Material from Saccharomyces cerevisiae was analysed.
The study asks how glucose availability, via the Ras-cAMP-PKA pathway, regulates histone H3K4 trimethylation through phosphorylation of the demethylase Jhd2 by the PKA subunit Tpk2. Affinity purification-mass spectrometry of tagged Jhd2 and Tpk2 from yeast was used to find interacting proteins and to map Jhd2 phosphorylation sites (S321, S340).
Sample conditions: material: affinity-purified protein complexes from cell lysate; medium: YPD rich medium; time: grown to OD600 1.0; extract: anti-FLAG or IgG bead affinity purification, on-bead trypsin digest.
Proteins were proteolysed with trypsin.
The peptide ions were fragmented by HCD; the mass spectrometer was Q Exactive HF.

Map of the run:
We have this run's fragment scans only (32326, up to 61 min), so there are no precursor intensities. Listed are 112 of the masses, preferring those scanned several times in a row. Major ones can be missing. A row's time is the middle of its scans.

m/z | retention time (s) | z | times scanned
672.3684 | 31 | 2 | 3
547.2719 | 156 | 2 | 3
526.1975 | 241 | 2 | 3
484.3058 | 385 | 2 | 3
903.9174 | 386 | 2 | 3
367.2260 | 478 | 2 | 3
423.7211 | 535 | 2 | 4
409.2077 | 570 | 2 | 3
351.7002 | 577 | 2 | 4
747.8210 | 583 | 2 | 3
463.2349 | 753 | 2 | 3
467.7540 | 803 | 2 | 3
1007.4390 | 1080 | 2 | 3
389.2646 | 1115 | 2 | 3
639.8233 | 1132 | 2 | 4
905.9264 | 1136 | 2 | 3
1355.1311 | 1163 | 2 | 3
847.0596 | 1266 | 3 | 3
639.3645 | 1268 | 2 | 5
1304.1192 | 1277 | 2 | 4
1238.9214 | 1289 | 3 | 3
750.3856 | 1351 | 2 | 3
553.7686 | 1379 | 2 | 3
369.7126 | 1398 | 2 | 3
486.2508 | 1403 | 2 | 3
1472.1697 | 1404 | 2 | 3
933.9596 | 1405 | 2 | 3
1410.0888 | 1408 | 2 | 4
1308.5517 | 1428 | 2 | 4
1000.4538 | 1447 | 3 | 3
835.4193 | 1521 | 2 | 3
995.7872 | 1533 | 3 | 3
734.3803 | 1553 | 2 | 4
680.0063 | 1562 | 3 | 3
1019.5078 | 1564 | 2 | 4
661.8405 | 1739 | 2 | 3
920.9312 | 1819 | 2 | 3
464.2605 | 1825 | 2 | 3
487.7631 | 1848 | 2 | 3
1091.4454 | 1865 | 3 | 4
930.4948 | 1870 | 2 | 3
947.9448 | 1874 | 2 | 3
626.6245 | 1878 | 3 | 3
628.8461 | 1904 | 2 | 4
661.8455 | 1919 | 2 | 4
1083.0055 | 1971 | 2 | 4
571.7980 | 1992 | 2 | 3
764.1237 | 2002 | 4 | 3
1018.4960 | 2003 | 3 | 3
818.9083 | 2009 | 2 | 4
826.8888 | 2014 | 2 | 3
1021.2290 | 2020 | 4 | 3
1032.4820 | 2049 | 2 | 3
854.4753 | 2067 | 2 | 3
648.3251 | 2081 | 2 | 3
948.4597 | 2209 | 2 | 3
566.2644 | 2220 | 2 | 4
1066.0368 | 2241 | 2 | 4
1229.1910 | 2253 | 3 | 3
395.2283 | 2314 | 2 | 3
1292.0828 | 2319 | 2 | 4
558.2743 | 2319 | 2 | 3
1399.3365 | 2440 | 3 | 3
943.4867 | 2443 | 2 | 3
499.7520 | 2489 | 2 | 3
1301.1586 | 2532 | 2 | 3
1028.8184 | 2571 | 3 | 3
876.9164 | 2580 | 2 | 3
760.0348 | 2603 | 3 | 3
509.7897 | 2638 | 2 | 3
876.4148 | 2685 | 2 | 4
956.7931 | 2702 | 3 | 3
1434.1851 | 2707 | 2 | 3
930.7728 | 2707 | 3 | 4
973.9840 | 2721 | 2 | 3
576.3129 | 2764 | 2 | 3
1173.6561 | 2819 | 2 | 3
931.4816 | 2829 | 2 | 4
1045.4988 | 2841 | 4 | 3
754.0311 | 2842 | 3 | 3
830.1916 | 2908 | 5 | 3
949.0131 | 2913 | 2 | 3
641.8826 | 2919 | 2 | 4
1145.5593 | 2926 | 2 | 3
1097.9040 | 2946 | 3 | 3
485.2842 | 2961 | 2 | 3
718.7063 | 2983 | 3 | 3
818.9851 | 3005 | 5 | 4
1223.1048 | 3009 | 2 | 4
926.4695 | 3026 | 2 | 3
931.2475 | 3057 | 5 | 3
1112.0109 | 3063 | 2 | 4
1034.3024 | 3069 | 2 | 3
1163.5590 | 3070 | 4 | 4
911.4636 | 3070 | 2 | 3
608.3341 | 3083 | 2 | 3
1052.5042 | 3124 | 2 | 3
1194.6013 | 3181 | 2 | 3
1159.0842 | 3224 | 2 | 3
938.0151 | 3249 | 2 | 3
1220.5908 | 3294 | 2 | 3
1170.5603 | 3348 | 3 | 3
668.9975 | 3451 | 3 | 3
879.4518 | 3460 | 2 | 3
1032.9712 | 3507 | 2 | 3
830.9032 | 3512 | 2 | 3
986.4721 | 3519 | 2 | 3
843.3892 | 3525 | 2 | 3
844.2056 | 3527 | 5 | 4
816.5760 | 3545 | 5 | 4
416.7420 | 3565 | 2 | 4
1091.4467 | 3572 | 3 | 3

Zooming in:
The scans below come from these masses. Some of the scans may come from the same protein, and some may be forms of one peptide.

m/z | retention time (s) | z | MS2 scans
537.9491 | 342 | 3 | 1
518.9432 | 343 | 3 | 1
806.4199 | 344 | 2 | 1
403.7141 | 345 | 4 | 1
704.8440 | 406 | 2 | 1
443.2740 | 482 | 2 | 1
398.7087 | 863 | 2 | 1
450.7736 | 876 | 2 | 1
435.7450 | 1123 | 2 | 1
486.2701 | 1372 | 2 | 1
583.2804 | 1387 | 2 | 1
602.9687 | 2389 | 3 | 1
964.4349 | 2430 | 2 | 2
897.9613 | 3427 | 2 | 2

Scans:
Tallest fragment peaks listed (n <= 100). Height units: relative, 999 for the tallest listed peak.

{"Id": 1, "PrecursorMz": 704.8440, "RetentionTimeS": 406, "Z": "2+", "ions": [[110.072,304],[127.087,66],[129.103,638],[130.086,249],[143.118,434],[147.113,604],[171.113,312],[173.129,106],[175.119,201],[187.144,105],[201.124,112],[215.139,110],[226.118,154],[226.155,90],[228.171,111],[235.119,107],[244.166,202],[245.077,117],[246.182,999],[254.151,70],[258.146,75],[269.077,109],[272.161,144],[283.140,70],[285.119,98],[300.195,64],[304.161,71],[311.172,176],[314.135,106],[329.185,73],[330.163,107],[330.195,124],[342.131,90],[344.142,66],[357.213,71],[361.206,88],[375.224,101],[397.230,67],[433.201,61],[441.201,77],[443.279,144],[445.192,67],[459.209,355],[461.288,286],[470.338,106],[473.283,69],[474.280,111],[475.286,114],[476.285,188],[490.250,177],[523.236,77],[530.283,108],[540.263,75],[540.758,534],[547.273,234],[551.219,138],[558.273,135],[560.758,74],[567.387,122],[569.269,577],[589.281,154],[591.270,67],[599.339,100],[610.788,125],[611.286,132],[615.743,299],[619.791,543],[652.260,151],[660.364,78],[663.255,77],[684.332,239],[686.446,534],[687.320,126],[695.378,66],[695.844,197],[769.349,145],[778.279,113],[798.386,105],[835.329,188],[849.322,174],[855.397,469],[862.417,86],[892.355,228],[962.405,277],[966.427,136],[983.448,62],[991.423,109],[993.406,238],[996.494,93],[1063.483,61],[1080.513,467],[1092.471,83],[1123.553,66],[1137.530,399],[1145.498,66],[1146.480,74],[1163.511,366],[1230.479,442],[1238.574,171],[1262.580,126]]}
Ion assignments: 147.11: y1 +K, 246.18: y2 +V, 361.21: y3 +D, 490.25: y4 +E, 547.27: y5 +G, 684.33: y6 +H, 855.40: y8 +GN, 983.45: y9 +Q, 1080.51: y10 +P, 540.76: y10++, 1137.53: y11 +G, 569.27: y11++, 1238.57: y12 +T, 619.79: y12++, 171.11: b2 +GL, 272.16: b3 +T, 329.19: b4 +G, 862.42: b9, 1163.51: b12 +GED, 1262.58: b13 +V, 129.10: y1-H2O, 130.09: y1-NH3, 228.17: y2-H2O, 966.43: y9-NH3, 1063.48: y10-NH3, 560.76: y11-NH3++, 610.79: y12-H2O++, 254.15: b3-H2O, 311.17: b4-H2O, 1145.50: b12-H2O, 1146.48: b12-NH3, 143.12: a2, 244.17: a3, 695.84: p-H2O++, 187.14: int LT-CO, 215.14: int LT, 226.12: int PQ, 245.08: int ED, 283.14: int GPQ, 110.07: imm H, 611.29: y12-H2O++ isotope
Potential peptides:
1) GLTGPQGNHGEDVK - high

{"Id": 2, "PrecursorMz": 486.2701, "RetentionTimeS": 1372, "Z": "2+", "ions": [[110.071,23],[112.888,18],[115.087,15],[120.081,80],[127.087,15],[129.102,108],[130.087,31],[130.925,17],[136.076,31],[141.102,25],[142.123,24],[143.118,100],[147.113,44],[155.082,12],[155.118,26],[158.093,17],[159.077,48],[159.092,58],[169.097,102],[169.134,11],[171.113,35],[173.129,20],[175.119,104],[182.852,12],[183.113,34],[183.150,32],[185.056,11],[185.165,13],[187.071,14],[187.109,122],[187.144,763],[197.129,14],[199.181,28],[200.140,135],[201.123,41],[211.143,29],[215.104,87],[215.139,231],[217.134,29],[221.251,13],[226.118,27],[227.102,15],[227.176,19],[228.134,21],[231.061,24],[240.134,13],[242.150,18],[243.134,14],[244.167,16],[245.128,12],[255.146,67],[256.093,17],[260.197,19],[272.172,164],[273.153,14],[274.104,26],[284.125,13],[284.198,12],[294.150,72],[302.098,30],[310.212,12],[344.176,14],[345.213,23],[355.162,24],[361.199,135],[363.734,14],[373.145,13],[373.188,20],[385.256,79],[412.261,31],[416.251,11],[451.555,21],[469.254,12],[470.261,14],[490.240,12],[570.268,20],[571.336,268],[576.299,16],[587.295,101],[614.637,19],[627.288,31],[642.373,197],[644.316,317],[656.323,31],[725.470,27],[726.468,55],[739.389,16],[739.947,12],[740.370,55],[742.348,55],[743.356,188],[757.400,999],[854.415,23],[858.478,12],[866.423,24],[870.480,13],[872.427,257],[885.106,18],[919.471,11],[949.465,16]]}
Ion assignments: 175.12: y1 +R, 361.20: y2 +W, 490.24: y3 +E, 587.30: y4 +P, 294.15: y4++, 644.32: y5 +G, 757.40: y6 +L, 870.48: y7 +I, 215.14: b2 +TI, 158.09: y1-NH3, 344.18: y2-NH3, 570.27: y4-NH3, 627.29: y5-NH3, 739.39: y6-H2O, 740.37: y6-NH3, 197.13: b2-H2O, 310.21: b3-H2O, 187.14: a2, 127.09: int GP-CO, 143.12: int LG-CO, 155.08: int GP, 171.11: int LG, 199.18: int IL-CO, 227.10: int PE, 227.18: int IL, 284.13: int GPE, 284.20: int ILG, 159.09: imm W
Potential peptides:
1) TILGPEWR - high

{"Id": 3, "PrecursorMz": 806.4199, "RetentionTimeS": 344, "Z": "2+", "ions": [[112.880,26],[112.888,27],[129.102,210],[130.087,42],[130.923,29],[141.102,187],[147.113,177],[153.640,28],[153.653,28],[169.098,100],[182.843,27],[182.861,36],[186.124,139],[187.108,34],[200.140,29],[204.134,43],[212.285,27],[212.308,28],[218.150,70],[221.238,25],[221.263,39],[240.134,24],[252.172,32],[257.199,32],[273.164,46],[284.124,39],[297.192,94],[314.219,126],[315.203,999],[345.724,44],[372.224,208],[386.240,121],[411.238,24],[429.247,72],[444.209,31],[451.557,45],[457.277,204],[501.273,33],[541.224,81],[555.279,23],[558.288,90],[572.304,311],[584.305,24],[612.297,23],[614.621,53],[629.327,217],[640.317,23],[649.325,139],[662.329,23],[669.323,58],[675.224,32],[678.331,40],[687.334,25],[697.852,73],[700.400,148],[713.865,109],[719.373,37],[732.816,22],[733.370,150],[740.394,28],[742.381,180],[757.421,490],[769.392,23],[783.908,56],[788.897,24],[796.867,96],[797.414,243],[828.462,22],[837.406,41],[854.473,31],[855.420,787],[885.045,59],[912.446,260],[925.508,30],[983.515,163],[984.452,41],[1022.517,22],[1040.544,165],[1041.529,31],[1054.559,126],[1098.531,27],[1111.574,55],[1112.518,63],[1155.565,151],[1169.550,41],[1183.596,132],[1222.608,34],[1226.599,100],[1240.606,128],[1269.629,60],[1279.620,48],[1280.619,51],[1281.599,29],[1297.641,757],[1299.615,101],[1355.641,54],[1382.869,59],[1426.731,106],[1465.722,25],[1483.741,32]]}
Ion assignments: 147.11: y1 +K, 218.15: y2 +A, 315.20: y3 +P, 386.24: y4 +A, 457.28: y5 +A, 572.30: y6 +D, 687.33: y7 +D, 855.42: y9 +PA, 983.52: y10 +K, 1054.56: y11 +A, 1183.60: y12 +E, 1426.73: y14 +KD, 713.87: y14++, 186.12: b1 +[+57.0215]-K, 314.22: b2 +K, 429.25: b3 +D, 558.29: b4 +E, 629.33: b5 +A, 757.42: b6 +K, 854.47: b7 +P, 925.51: b8 +A, 1040.54: b9 +D, 1155.57: b10 +D, 1226.60: b11 +A, 1297.64: b12 +A, 649.33: b12++, 697.85: b13++ +P, 1465.72: b14 +A, 733.37: b14++, 129.10: y1-H2O, 130.09: y1-NH3, 200.14: y2-H2O, 555.28: y6-NH3, 669.32: y7-H2O, 837.41: y9-H2O, 1281.60: y13-NH3, 297.19: b2-NH3, 411.24: b3-H2O, 612.30: b5-NH3, 740.39: b6-NH3, 1022.52: b9-H2O, 1279.62: b12-H2O, 1280.62: b12-NH3, 640.32: b12-H2O++, 797.41: p-H2O++, 141.10: int PA-CO, 169.10: int PA, 240.13: int AAP, 284.12: int PAD, 444.21: int KDEA, 541.22: int PADDAA
Potential peptides:
1) [+57.0215]-KKDEAKPADDAAPAK - low
2) KKD[+57.0215]EAKPADDAAPAK - very low

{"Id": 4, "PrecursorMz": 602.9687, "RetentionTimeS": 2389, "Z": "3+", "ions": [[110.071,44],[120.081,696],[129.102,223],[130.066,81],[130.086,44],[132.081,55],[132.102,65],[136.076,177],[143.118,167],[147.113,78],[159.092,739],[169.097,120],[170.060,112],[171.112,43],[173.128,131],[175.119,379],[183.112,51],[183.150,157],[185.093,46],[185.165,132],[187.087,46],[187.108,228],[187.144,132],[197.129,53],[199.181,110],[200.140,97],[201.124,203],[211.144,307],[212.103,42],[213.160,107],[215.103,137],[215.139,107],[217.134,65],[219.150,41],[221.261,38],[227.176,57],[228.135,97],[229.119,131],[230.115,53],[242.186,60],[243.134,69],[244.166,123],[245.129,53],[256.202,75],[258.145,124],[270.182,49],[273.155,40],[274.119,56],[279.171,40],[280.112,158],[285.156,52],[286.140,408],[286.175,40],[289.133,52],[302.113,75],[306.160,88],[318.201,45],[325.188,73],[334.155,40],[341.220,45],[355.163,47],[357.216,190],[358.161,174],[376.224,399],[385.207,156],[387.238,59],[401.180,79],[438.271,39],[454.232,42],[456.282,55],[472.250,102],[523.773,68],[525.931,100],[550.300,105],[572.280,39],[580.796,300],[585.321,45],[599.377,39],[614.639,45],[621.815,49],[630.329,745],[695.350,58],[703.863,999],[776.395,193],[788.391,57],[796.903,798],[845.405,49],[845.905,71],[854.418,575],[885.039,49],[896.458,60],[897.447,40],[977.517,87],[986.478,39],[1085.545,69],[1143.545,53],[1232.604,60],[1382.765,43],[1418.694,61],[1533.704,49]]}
Ion assignments: 175.12: y1 +R, 550.30: y4 +IFD, 776.40: y6 +PE, 523.77: y8++ +NR, 580.80: y9++ +N, 630.33: y10++ +V, 703.86: y11++ +F, 796.90: y12++ +W, 854.42: y13++ +D, 215.10: b2 +VD, 401.18: b3 +W, 1143.55: y9-NH3, 572.28: y9-NH3++, 621.82: y10-NH3++, 695.35: y11-NH3++, 788.39: y12-NH3++, 845.41: y13-H2O++, 845.91: y13-NH3++, 187.11: a2, 215.14: int EI-CO, 243.13: int EI, 274.12: int DW-CO, 302.11: int DW, 306.16: int WF-CO, 334.16: int WF, 120.08: imm F, 159.09: imm W
Potential peptides:
1) VDWFVNNRPEIFDR - high

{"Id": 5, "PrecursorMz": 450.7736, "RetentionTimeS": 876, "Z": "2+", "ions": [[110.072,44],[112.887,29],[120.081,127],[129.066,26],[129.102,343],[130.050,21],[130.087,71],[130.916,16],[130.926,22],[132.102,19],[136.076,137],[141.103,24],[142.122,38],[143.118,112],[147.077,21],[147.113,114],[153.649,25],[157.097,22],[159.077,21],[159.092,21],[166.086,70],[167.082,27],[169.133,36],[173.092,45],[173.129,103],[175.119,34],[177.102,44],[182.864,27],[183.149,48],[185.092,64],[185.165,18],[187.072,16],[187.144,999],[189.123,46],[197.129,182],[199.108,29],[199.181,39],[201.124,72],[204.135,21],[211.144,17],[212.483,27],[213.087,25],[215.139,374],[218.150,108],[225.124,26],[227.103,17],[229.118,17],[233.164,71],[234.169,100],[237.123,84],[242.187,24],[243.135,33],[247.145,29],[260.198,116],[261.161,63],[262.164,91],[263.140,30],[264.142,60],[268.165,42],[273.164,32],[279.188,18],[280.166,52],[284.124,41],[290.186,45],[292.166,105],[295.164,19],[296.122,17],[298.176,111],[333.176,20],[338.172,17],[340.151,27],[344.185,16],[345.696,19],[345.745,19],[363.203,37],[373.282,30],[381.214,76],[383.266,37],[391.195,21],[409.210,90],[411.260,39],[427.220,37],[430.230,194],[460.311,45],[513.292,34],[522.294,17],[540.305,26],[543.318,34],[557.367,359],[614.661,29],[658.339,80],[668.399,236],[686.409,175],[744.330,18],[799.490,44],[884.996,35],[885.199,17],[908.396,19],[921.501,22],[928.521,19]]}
Ion assignments: 147.11: y1 +K, 260.20: y2 +I, 373.28: y3 +I, 460.31: y4 +S, 557.37: y5 +P, 279.19: y5++, 686.41: y6 +E, 799.49: y7 +L, 215.14: b2 +TL, 344.19: b3 +E, 129.10: y1-H2O, 130.09: y1-NH3, 242.19: y2-H2O, 668.40: y6-H2O, 197.13: b2-H2O, 187.14: a2, 157.10: int PS-CO, 167.08: int PS-H2O, 173.13: int SI-CO, 185.09: int PS, 199.11: int EP-CO, 201.12: int SI, 225.12: int LE-H2O, 227.10: int EP, 243.14: int LE, 280.17: int PSI-H2O, 298.18: int PSI, 411.26: int PSII, 427.22: int LEPS
Potential peptides:
1) TLEPSIIK - high

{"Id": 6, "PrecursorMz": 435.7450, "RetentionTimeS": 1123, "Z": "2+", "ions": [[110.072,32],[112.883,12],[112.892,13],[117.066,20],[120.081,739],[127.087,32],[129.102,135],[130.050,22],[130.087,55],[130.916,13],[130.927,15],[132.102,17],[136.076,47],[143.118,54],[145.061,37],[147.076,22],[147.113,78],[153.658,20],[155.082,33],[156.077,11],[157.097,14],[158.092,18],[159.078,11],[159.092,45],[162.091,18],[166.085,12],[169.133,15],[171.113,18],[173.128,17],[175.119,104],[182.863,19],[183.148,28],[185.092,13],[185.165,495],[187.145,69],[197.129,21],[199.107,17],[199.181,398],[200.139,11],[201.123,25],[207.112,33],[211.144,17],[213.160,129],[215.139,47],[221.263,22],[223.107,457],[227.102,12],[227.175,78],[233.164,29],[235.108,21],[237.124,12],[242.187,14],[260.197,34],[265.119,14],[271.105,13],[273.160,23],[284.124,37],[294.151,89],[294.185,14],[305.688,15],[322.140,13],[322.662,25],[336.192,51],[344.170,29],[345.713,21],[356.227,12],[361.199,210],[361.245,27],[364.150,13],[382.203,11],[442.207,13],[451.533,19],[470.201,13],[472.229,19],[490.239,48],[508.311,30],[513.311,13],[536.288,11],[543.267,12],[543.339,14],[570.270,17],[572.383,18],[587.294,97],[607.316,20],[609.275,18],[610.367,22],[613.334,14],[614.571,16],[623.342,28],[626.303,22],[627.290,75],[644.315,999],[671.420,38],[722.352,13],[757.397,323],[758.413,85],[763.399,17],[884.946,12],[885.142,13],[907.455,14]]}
Against scan 2, this peptide measures about 101.05 Da lighter. Shared peaks include scan 2's y1, y2, y3, y4, y4++, y5 and y6.
Ion assignments: 175.12: y1 +R, 361.20: y2 +W, 490.24: y3 +E, 587.29: y4 +P, 294.15: y4++, 644.32: y5 +G, 322.66: y5++, 757.40: y6 +L, 227.18: b2 +IL, 158.09: y1-NH3, 344.17: y2-NH3, 472.23: y3-H2O, 570.27: y4-NH3, 626.30: y5-H2O, 627.29: y5-NH3, 199.18: a2, 127.09: int GP-CO, 143.12: int LG-CO, 155.08: int GP, 171.11: int LG, 199.11: int PE-CO, 227.10: int PE, 284.12: int GPE, 470.20: int GPEW, 159.09: imm W
Potential peptides:
1) ILGPEWR - high

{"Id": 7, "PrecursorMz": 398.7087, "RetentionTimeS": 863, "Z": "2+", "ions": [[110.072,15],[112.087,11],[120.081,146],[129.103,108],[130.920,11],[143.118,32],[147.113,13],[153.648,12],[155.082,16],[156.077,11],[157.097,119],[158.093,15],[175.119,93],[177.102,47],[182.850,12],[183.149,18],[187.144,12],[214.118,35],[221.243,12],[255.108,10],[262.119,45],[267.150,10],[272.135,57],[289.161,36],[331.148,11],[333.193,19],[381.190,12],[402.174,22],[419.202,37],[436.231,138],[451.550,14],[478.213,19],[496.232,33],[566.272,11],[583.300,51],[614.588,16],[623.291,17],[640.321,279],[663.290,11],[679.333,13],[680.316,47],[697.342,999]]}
Ion assignments: 175.12: y1 +R, 289.16: y2 +N, 436.23: y3 +F, 583.30: y4 +F, 640.32: y5 +G, 697.34: y6 +G, 157.10: b2 +VG, 214.12: b3 +G, 158.09: y1-NH3, 272.14: y2-NH3, 419.20: y3-NH3, 566.27: y4-NH3, 623.29: y5-NH3, 680.32: y6-NH3, 129.10: a2, 262.12: int FN, 112.09: imm R-NH3, 120.08: imm F
Potential peptides:
1) VGGFFNR - high

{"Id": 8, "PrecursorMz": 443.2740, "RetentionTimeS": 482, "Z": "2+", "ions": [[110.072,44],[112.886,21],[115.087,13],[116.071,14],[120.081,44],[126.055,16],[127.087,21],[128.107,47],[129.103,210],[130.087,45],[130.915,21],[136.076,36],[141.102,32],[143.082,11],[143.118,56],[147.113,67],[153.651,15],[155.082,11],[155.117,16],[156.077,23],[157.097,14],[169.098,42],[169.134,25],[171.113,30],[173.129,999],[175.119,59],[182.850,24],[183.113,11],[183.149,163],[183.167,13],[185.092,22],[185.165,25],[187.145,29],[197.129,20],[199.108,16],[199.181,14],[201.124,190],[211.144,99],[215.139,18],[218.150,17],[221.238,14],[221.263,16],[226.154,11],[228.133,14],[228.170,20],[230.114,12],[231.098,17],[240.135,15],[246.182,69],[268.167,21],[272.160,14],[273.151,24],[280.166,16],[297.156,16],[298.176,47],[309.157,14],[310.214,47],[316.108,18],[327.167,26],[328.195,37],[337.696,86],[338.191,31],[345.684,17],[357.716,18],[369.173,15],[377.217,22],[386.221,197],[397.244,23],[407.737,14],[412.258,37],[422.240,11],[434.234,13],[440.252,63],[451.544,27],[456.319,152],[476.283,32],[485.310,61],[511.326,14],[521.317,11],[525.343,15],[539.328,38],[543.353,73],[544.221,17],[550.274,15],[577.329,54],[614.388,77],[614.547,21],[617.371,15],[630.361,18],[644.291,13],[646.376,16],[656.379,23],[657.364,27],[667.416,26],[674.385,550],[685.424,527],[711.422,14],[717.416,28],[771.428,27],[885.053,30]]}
Ion assignments: 147.11: y1 +K, 246.18: y2 +V, 456.32: y4 +PI, 543.35: y5 +S, 614.39: y6 +A, 685.42: y7 +A, 201.12: b2 +TV, 272.16: b3 +A, 129.10: y1-H2O, 130.09: y1-NH3, 228.17: y2-H2O, 525.34: y5-H2O, 667.42: y7-H2O, 183.11: b2-H2O, 173.13: a2, 115.09: int AA-CO, 143.08: int AA, 143.12: int VA-CO, 157.10: int SP-CO, 171.11: int VA, 183.15: int PI-CO, 185.09: int SP, 211.14: int PI, 230.11: int AAS, 280.17: int SPI-H2O, 298.18: int SPI, 310.21: int PIV, 327.17: int AASP, 397.24: int SPIV
Potential peptides:
1) TVAASPIVK - high

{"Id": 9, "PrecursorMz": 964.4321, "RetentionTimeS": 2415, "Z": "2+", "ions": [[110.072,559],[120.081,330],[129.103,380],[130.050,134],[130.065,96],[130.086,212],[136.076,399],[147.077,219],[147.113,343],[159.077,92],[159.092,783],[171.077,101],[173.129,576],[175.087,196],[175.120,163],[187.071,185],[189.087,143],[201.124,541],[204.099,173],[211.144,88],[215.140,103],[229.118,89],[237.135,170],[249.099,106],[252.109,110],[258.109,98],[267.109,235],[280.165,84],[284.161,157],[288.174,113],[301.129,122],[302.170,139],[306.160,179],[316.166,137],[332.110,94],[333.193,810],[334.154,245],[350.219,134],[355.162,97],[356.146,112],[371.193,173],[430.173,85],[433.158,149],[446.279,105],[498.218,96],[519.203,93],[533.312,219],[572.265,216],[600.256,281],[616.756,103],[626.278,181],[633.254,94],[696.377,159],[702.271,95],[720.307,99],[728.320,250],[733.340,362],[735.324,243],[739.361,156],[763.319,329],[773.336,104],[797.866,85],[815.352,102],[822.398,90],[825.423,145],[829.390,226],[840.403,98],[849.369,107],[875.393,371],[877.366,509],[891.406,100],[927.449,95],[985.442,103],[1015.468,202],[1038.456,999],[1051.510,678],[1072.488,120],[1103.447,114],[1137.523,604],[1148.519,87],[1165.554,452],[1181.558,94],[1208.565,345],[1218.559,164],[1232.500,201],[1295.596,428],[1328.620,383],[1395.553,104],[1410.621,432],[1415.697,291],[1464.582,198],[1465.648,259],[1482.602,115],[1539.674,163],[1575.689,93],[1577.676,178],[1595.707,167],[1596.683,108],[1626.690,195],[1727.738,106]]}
Ion assignments: 147.11: y1 +K, 333.19: y2 +W, 446.28: y3 +I, 533.31: y4 +S, 696.38: y5 +Y, 825.42: y6 +E, 1051.51: y8 +PE, 1165.55: y9 +N, 1328.62: y10 +Y, 1465.65: y11 +H, 733.34: y11++, 797.87: y12++ +E, 334.15: b2 +FW, 600.26: b4 +EH, 763.32: b5 +Y, 877.37: b6 +N, 1103.45: b8 +PE, 1232.50: b9 +E, 616.76: b9++, 1395.55: b10 +Y, 1482.60: b11 +S, 1595.71: b12 +I, 129.10: y1-H2O, 130.09: y1-NH3, 316.17: y2-NH3, 1148.52: y9-NH3, 1464.58: b11-H2O, 1577.68: b12-H2O, 306.16: a2, 572.27: a4, 735.32: a5, 849.37: a6, 173.13: int SI-CO, 201.12: int SI, 249.10: int EH-H2O, 267.11: int EH, 301.13: int HY, 356.15: int PEE, 430.17: int EHY, 110.07: imm H, 120.08: imm F, 136.08: imm Y, 159.09: imm W
Potential peptides:
1) FWEHYNPEEYSIWK - low
2) FWEHYNPEEYSLWK - low

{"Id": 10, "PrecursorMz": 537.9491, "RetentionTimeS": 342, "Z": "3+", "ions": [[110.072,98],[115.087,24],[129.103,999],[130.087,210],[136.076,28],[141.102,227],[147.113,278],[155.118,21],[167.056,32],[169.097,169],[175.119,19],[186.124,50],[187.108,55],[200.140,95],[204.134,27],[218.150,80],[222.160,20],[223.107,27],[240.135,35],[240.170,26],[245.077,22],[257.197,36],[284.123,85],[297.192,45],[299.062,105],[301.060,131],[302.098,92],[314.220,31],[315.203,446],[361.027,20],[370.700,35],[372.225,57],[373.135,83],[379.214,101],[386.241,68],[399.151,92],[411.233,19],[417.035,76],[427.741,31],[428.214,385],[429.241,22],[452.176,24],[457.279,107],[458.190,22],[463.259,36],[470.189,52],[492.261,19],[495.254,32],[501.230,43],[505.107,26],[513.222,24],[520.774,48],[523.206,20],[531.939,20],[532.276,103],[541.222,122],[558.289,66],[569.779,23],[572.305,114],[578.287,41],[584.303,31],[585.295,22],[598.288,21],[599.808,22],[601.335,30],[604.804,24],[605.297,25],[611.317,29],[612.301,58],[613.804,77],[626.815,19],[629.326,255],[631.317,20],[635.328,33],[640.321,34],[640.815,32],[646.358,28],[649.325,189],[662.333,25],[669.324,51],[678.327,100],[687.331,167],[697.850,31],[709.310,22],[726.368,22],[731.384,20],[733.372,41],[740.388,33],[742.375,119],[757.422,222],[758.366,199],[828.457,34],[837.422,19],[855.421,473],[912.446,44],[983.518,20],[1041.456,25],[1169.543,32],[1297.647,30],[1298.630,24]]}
Ion assignments: 147.11: y1 +K, 218.15: y2 +A, 315.20: y3 +P, 386.24: y4 +A, 457.28: y5 +A, 572.31: y6 +D, 687.33: y7 +D, 758.37: y8 +A, 855.42: y9 +P, 428.21: y9++, 983.52: y10 +K, 492.26: y10++, 678.33: y13++ +DE[+57.0215]A, 742.38: y14++ +K, 495.25: y14+++, 257.20: b2 +KK, 129.10: b2++, 372.23: b3 +D, 558.29: b4 +E[+57.0215], 629.33: b5 +A, 757.42: b6 +K, 379.21: b6++, 427.74: b7++ +P, 463.26: b8++ +A, 520.77: b9++ +D, 578.29: b10++ +D, 613.80: b11++ +A, 1297.65: b12 +A, 649.33: b12++, 697.85: b13++ +P, 733.37: b14++ +A, 130.09: y1-NH3, 200.14: y2-H2O, 297.19: y3-H2O, 669.32: y7-H2O, 240.17: b2-NH3, 611.32: b5-H2O, 612.30: b5-NH3, 740.39: b6-NH3, 370.70: b6-NH3++, 569.78: b10-NH3++, 604.80: b11-H2O++, 605.30: b11-NH3++, 640.32: b12-H2O++, 640.82: b12-NH3++, 601.34: a5, 532.28: p-NH3+++, 141.10: int PA-CO, 169.10: int PA, 240.14: int AAP, 284.12: int PAD, 302.10: int DE[+57.0215], 373.14: int DE[+57.0215]A, 399.15: int PADD, 470.19: int PADDA, 501.23: int KDE[+57.0215]A
Potential peptides:
1) KKDE[+57.0215]AKPADDAAPAK - very low
2) KKD[+57.0215]EAKPADDAAPAK - very low
3) [+57.0215]-KKDEAKPADDAAPAK - very low

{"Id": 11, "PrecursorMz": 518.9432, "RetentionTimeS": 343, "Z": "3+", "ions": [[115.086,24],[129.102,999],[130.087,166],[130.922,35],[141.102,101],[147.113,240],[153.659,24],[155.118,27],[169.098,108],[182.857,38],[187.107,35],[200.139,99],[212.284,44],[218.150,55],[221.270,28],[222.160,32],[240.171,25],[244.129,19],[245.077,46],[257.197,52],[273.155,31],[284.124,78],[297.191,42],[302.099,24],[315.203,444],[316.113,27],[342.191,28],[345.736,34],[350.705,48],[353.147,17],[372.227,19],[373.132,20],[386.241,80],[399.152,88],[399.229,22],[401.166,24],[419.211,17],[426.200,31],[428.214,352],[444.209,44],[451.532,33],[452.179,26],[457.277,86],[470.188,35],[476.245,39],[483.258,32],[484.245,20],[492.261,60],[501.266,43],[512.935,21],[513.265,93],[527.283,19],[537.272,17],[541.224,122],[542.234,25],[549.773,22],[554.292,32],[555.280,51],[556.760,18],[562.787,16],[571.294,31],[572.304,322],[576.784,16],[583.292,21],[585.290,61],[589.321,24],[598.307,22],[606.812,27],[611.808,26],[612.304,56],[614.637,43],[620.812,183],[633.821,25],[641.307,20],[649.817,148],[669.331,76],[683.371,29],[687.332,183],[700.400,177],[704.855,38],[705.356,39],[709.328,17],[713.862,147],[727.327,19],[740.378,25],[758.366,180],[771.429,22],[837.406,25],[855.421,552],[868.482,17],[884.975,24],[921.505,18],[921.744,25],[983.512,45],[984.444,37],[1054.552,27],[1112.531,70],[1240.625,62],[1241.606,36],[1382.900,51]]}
Ion assignments: 147.11: y1 +K, 218.15: y2 +A, 315.20: y3 +P, 386.24: y4 +A, 457.28: y5 +A, 687.33: y7 +DD, 758.37: y8 +A, 855.42: y9 +P, 428.21: y9++, 1054.55: y11 +AK, 649.82: y13++ +DE, 713.86: y14++ +K, 476.25: y14+++, 257.20: b2 +KK, 129.10: b2++, 372.23: b3 +D, 501.27: b4 +E, 572.30: b5 +A, 700.40: b6 +K, 350.71: b6++, 399.23: b7++ +P, 868.48: b8 +A, 983.51: b9 +D, 492.26: b9++, 549.77: b10++ +D, 585.29: b11++ +A, 1240.63: b12 +A, 620.81: b12++, 704.86: b14++ +PA, 130.09: y1-NH3, 200.14: y2-H2O, 297.19: y3-H2O, 837.41: y9-H2O, 419.21: y9-H2O++, 583.29: y12-H2O++, 641.31: y13-NH3++, 705.36: y14-NH3++, 240.17: b2-NH3, 483.26: b4-H2O, 484.25: b4-NH3, 554.29: b5-H2O, 555.28: b5-NH3, 683.37: b6-NH3, 342.19: b6-NH3++, 576.78: b11-NH3++, 611.81: b12-H2O++, 612.30: b12-NH3++, 512.94: p-H2O+++, 513.27: p-NH3+++, 141.10: int PA-CO, 169.10: int PA, 244.13: int KD, 245.08: int DE, 284.12: int PAD, 302.10: int ADD, 316.11: int DEA, 399.15: int PADD, 444.21: int KDEA, 470.19: int PADDA, 541.22: int PADDAA
Potential peptides:
1) KKDEAKPADDAAPAK - high

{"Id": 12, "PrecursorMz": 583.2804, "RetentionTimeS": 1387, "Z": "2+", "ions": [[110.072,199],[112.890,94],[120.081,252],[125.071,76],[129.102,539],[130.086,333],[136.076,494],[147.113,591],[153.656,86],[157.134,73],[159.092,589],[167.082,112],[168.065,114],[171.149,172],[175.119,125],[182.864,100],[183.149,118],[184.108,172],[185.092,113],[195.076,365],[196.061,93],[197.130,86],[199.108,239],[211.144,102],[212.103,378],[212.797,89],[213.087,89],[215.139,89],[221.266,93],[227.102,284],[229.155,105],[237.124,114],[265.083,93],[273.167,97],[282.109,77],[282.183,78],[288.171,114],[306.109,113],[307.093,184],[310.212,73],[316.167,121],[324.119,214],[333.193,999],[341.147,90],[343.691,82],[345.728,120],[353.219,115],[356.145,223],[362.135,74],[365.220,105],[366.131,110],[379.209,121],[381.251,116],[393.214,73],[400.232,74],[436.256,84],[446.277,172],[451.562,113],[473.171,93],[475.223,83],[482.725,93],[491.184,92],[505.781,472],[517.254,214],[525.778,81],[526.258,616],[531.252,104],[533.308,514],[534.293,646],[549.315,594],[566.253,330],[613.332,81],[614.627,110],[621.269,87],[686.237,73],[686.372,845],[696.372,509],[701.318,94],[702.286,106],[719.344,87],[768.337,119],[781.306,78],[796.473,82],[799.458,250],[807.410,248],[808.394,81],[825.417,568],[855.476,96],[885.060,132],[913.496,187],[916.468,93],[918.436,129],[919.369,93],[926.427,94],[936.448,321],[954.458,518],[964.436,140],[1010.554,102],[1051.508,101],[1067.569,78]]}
Ion assignments: 147.11: y1 +K, 333.19: y2 +W, 446.28: y3 +I, 533.31: y4 +S, 696.37: y5 +Y, 825.42: y6 +E, 954.46: y7 +E, 1051.51: y8 +P, 526.26: y8++, 212.10: b2 +NP, 341.15: b3 +E, 129.10: y1-H2O, 130.09: y1-NH3, 316.17: y2-NH3, 807.41: y6-H2O, 808.39: y6-NH3, 936.45: y7-H2O, 517.25: y8-H2O++, 195.08: b2-NH3, 324.12: b3-NH3, 184.11: a2, 199.11: int PE-CO, 227.10: int PE, 356.15: int PEE, 136.08: imm Y, 159.09: imm W
Potential peptides:
1) NPEEYSIWK - low
2) NPEEYSLWK - low

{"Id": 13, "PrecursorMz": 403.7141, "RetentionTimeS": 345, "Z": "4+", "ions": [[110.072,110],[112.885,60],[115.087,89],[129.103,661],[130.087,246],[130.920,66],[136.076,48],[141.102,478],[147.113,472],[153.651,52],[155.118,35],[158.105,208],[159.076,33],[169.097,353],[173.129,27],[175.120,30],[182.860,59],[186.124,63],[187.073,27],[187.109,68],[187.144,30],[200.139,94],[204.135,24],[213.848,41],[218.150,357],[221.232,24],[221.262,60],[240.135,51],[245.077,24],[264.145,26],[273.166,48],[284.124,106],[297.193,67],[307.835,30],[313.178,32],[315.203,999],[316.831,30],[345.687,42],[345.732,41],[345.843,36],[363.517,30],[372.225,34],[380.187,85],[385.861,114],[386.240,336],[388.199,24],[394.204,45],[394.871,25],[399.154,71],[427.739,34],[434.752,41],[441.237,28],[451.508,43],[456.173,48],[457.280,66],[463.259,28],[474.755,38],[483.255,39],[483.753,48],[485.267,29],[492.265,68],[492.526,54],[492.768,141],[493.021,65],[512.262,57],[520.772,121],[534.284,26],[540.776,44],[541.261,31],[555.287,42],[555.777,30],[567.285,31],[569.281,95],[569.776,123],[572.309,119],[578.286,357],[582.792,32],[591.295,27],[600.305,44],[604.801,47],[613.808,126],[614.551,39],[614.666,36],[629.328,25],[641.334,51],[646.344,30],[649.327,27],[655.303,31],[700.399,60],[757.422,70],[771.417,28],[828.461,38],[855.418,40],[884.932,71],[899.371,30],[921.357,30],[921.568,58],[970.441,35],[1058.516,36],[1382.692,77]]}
Ion assignments: nothing assigned
Potential peptides: none found

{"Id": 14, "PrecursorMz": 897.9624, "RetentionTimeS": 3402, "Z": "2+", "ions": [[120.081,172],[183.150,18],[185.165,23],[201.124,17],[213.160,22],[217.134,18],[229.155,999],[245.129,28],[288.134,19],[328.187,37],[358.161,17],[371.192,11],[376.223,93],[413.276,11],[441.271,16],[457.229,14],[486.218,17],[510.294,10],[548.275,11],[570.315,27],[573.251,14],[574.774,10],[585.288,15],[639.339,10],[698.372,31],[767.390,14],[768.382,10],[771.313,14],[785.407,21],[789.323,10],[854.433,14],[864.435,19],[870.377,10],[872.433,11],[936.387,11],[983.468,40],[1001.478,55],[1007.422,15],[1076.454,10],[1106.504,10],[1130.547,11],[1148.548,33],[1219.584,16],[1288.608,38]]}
Ion assignments: 229.16: y2 +PL, 376.22: y3 +F, 213.16: b2 +IV, 328.19: b3 +D, 441.27: b4 +L, 570.32: b5 +E, 698.37: b6 +Q, 785.41: b7 +S, 872.43: b8 +S, 1001.48: b9 +E, 1148.55: b10 +F, 1219.58: b11 +A, 767.39: b7-H2O, 768.38: b7-NH3, 854.43: b8-H2O, 983.47: b9-H2O, 1130.55: b10-H2O, 1288.61: b12-H2O, 185.17: a2, 413.28: a4, 201.12: int SL, 217.13: int FP-CO, 245.13: int FP, 358.16: int DLE, 371.19: int LEQ, 457.23: int VDLE, 486.22: int DLEQ, 120.08: imm F
Potential peptides:
1) IVDLEQSSEFASLFPL - high

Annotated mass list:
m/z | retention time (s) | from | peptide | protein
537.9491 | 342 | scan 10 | KKDE[+57.0215]AKPADDAAPAK (only a guess) | TEF4, if the peptide is right
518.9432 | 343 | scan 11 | KKDEAKPADDAAPAK | TEF4
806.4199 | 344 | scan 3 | [+57.0215]-KKDEAKPADDAAPAK (uncertain) | TEF4, if the peptide is right
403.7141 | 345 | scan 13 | not assigned | -
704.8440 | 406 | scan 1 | GLTGPQGNHGEDVK | YMR196W
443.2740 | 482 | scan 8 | TVAASPIVK | TEF4
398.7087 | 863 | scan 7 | VGGFFNR | TEF4 (or a close relative)
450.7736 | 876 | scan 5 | TLEPSIIK | YMR196W
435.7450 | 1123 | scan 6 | ILGPEWR | TEF4
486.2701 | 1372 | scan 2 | TILGPEWR | TEF4
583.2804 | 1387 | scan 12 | NPEEYSIWK (I or L uncertain) | TEF4 (or a close relative)
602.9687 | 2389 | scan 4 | VDWFVNNRPEIFDR | YMR196W
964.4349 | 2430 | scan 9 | FWEHYNPEEYSIWK (I or L uncertain) | TEF4 (or a close relative)
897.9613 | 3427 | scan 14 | IVDLEQSSEFASLFPL | TEF4

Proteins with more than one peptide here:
- Scans 1, 4 and 5: 3 peptides of Uncharacterized protein YMR196W (YMR196W, Q04336). These scans cover residues 104-117, 712-719 and 728-741 of its 1088 residues.
- Scans 2, 6, 7, 8, 9, 11, 12 and 14: 8 peptides of Elongation factor 1-gamma 2 (TEF4, P36008). These scans cover residues 30-45, 172-179, 191-199, 235-249, 285-298 and 317-323 of its 412 residues. 3 of the peptides could also come from a close relative. Scans 3 and 10 may belong here too.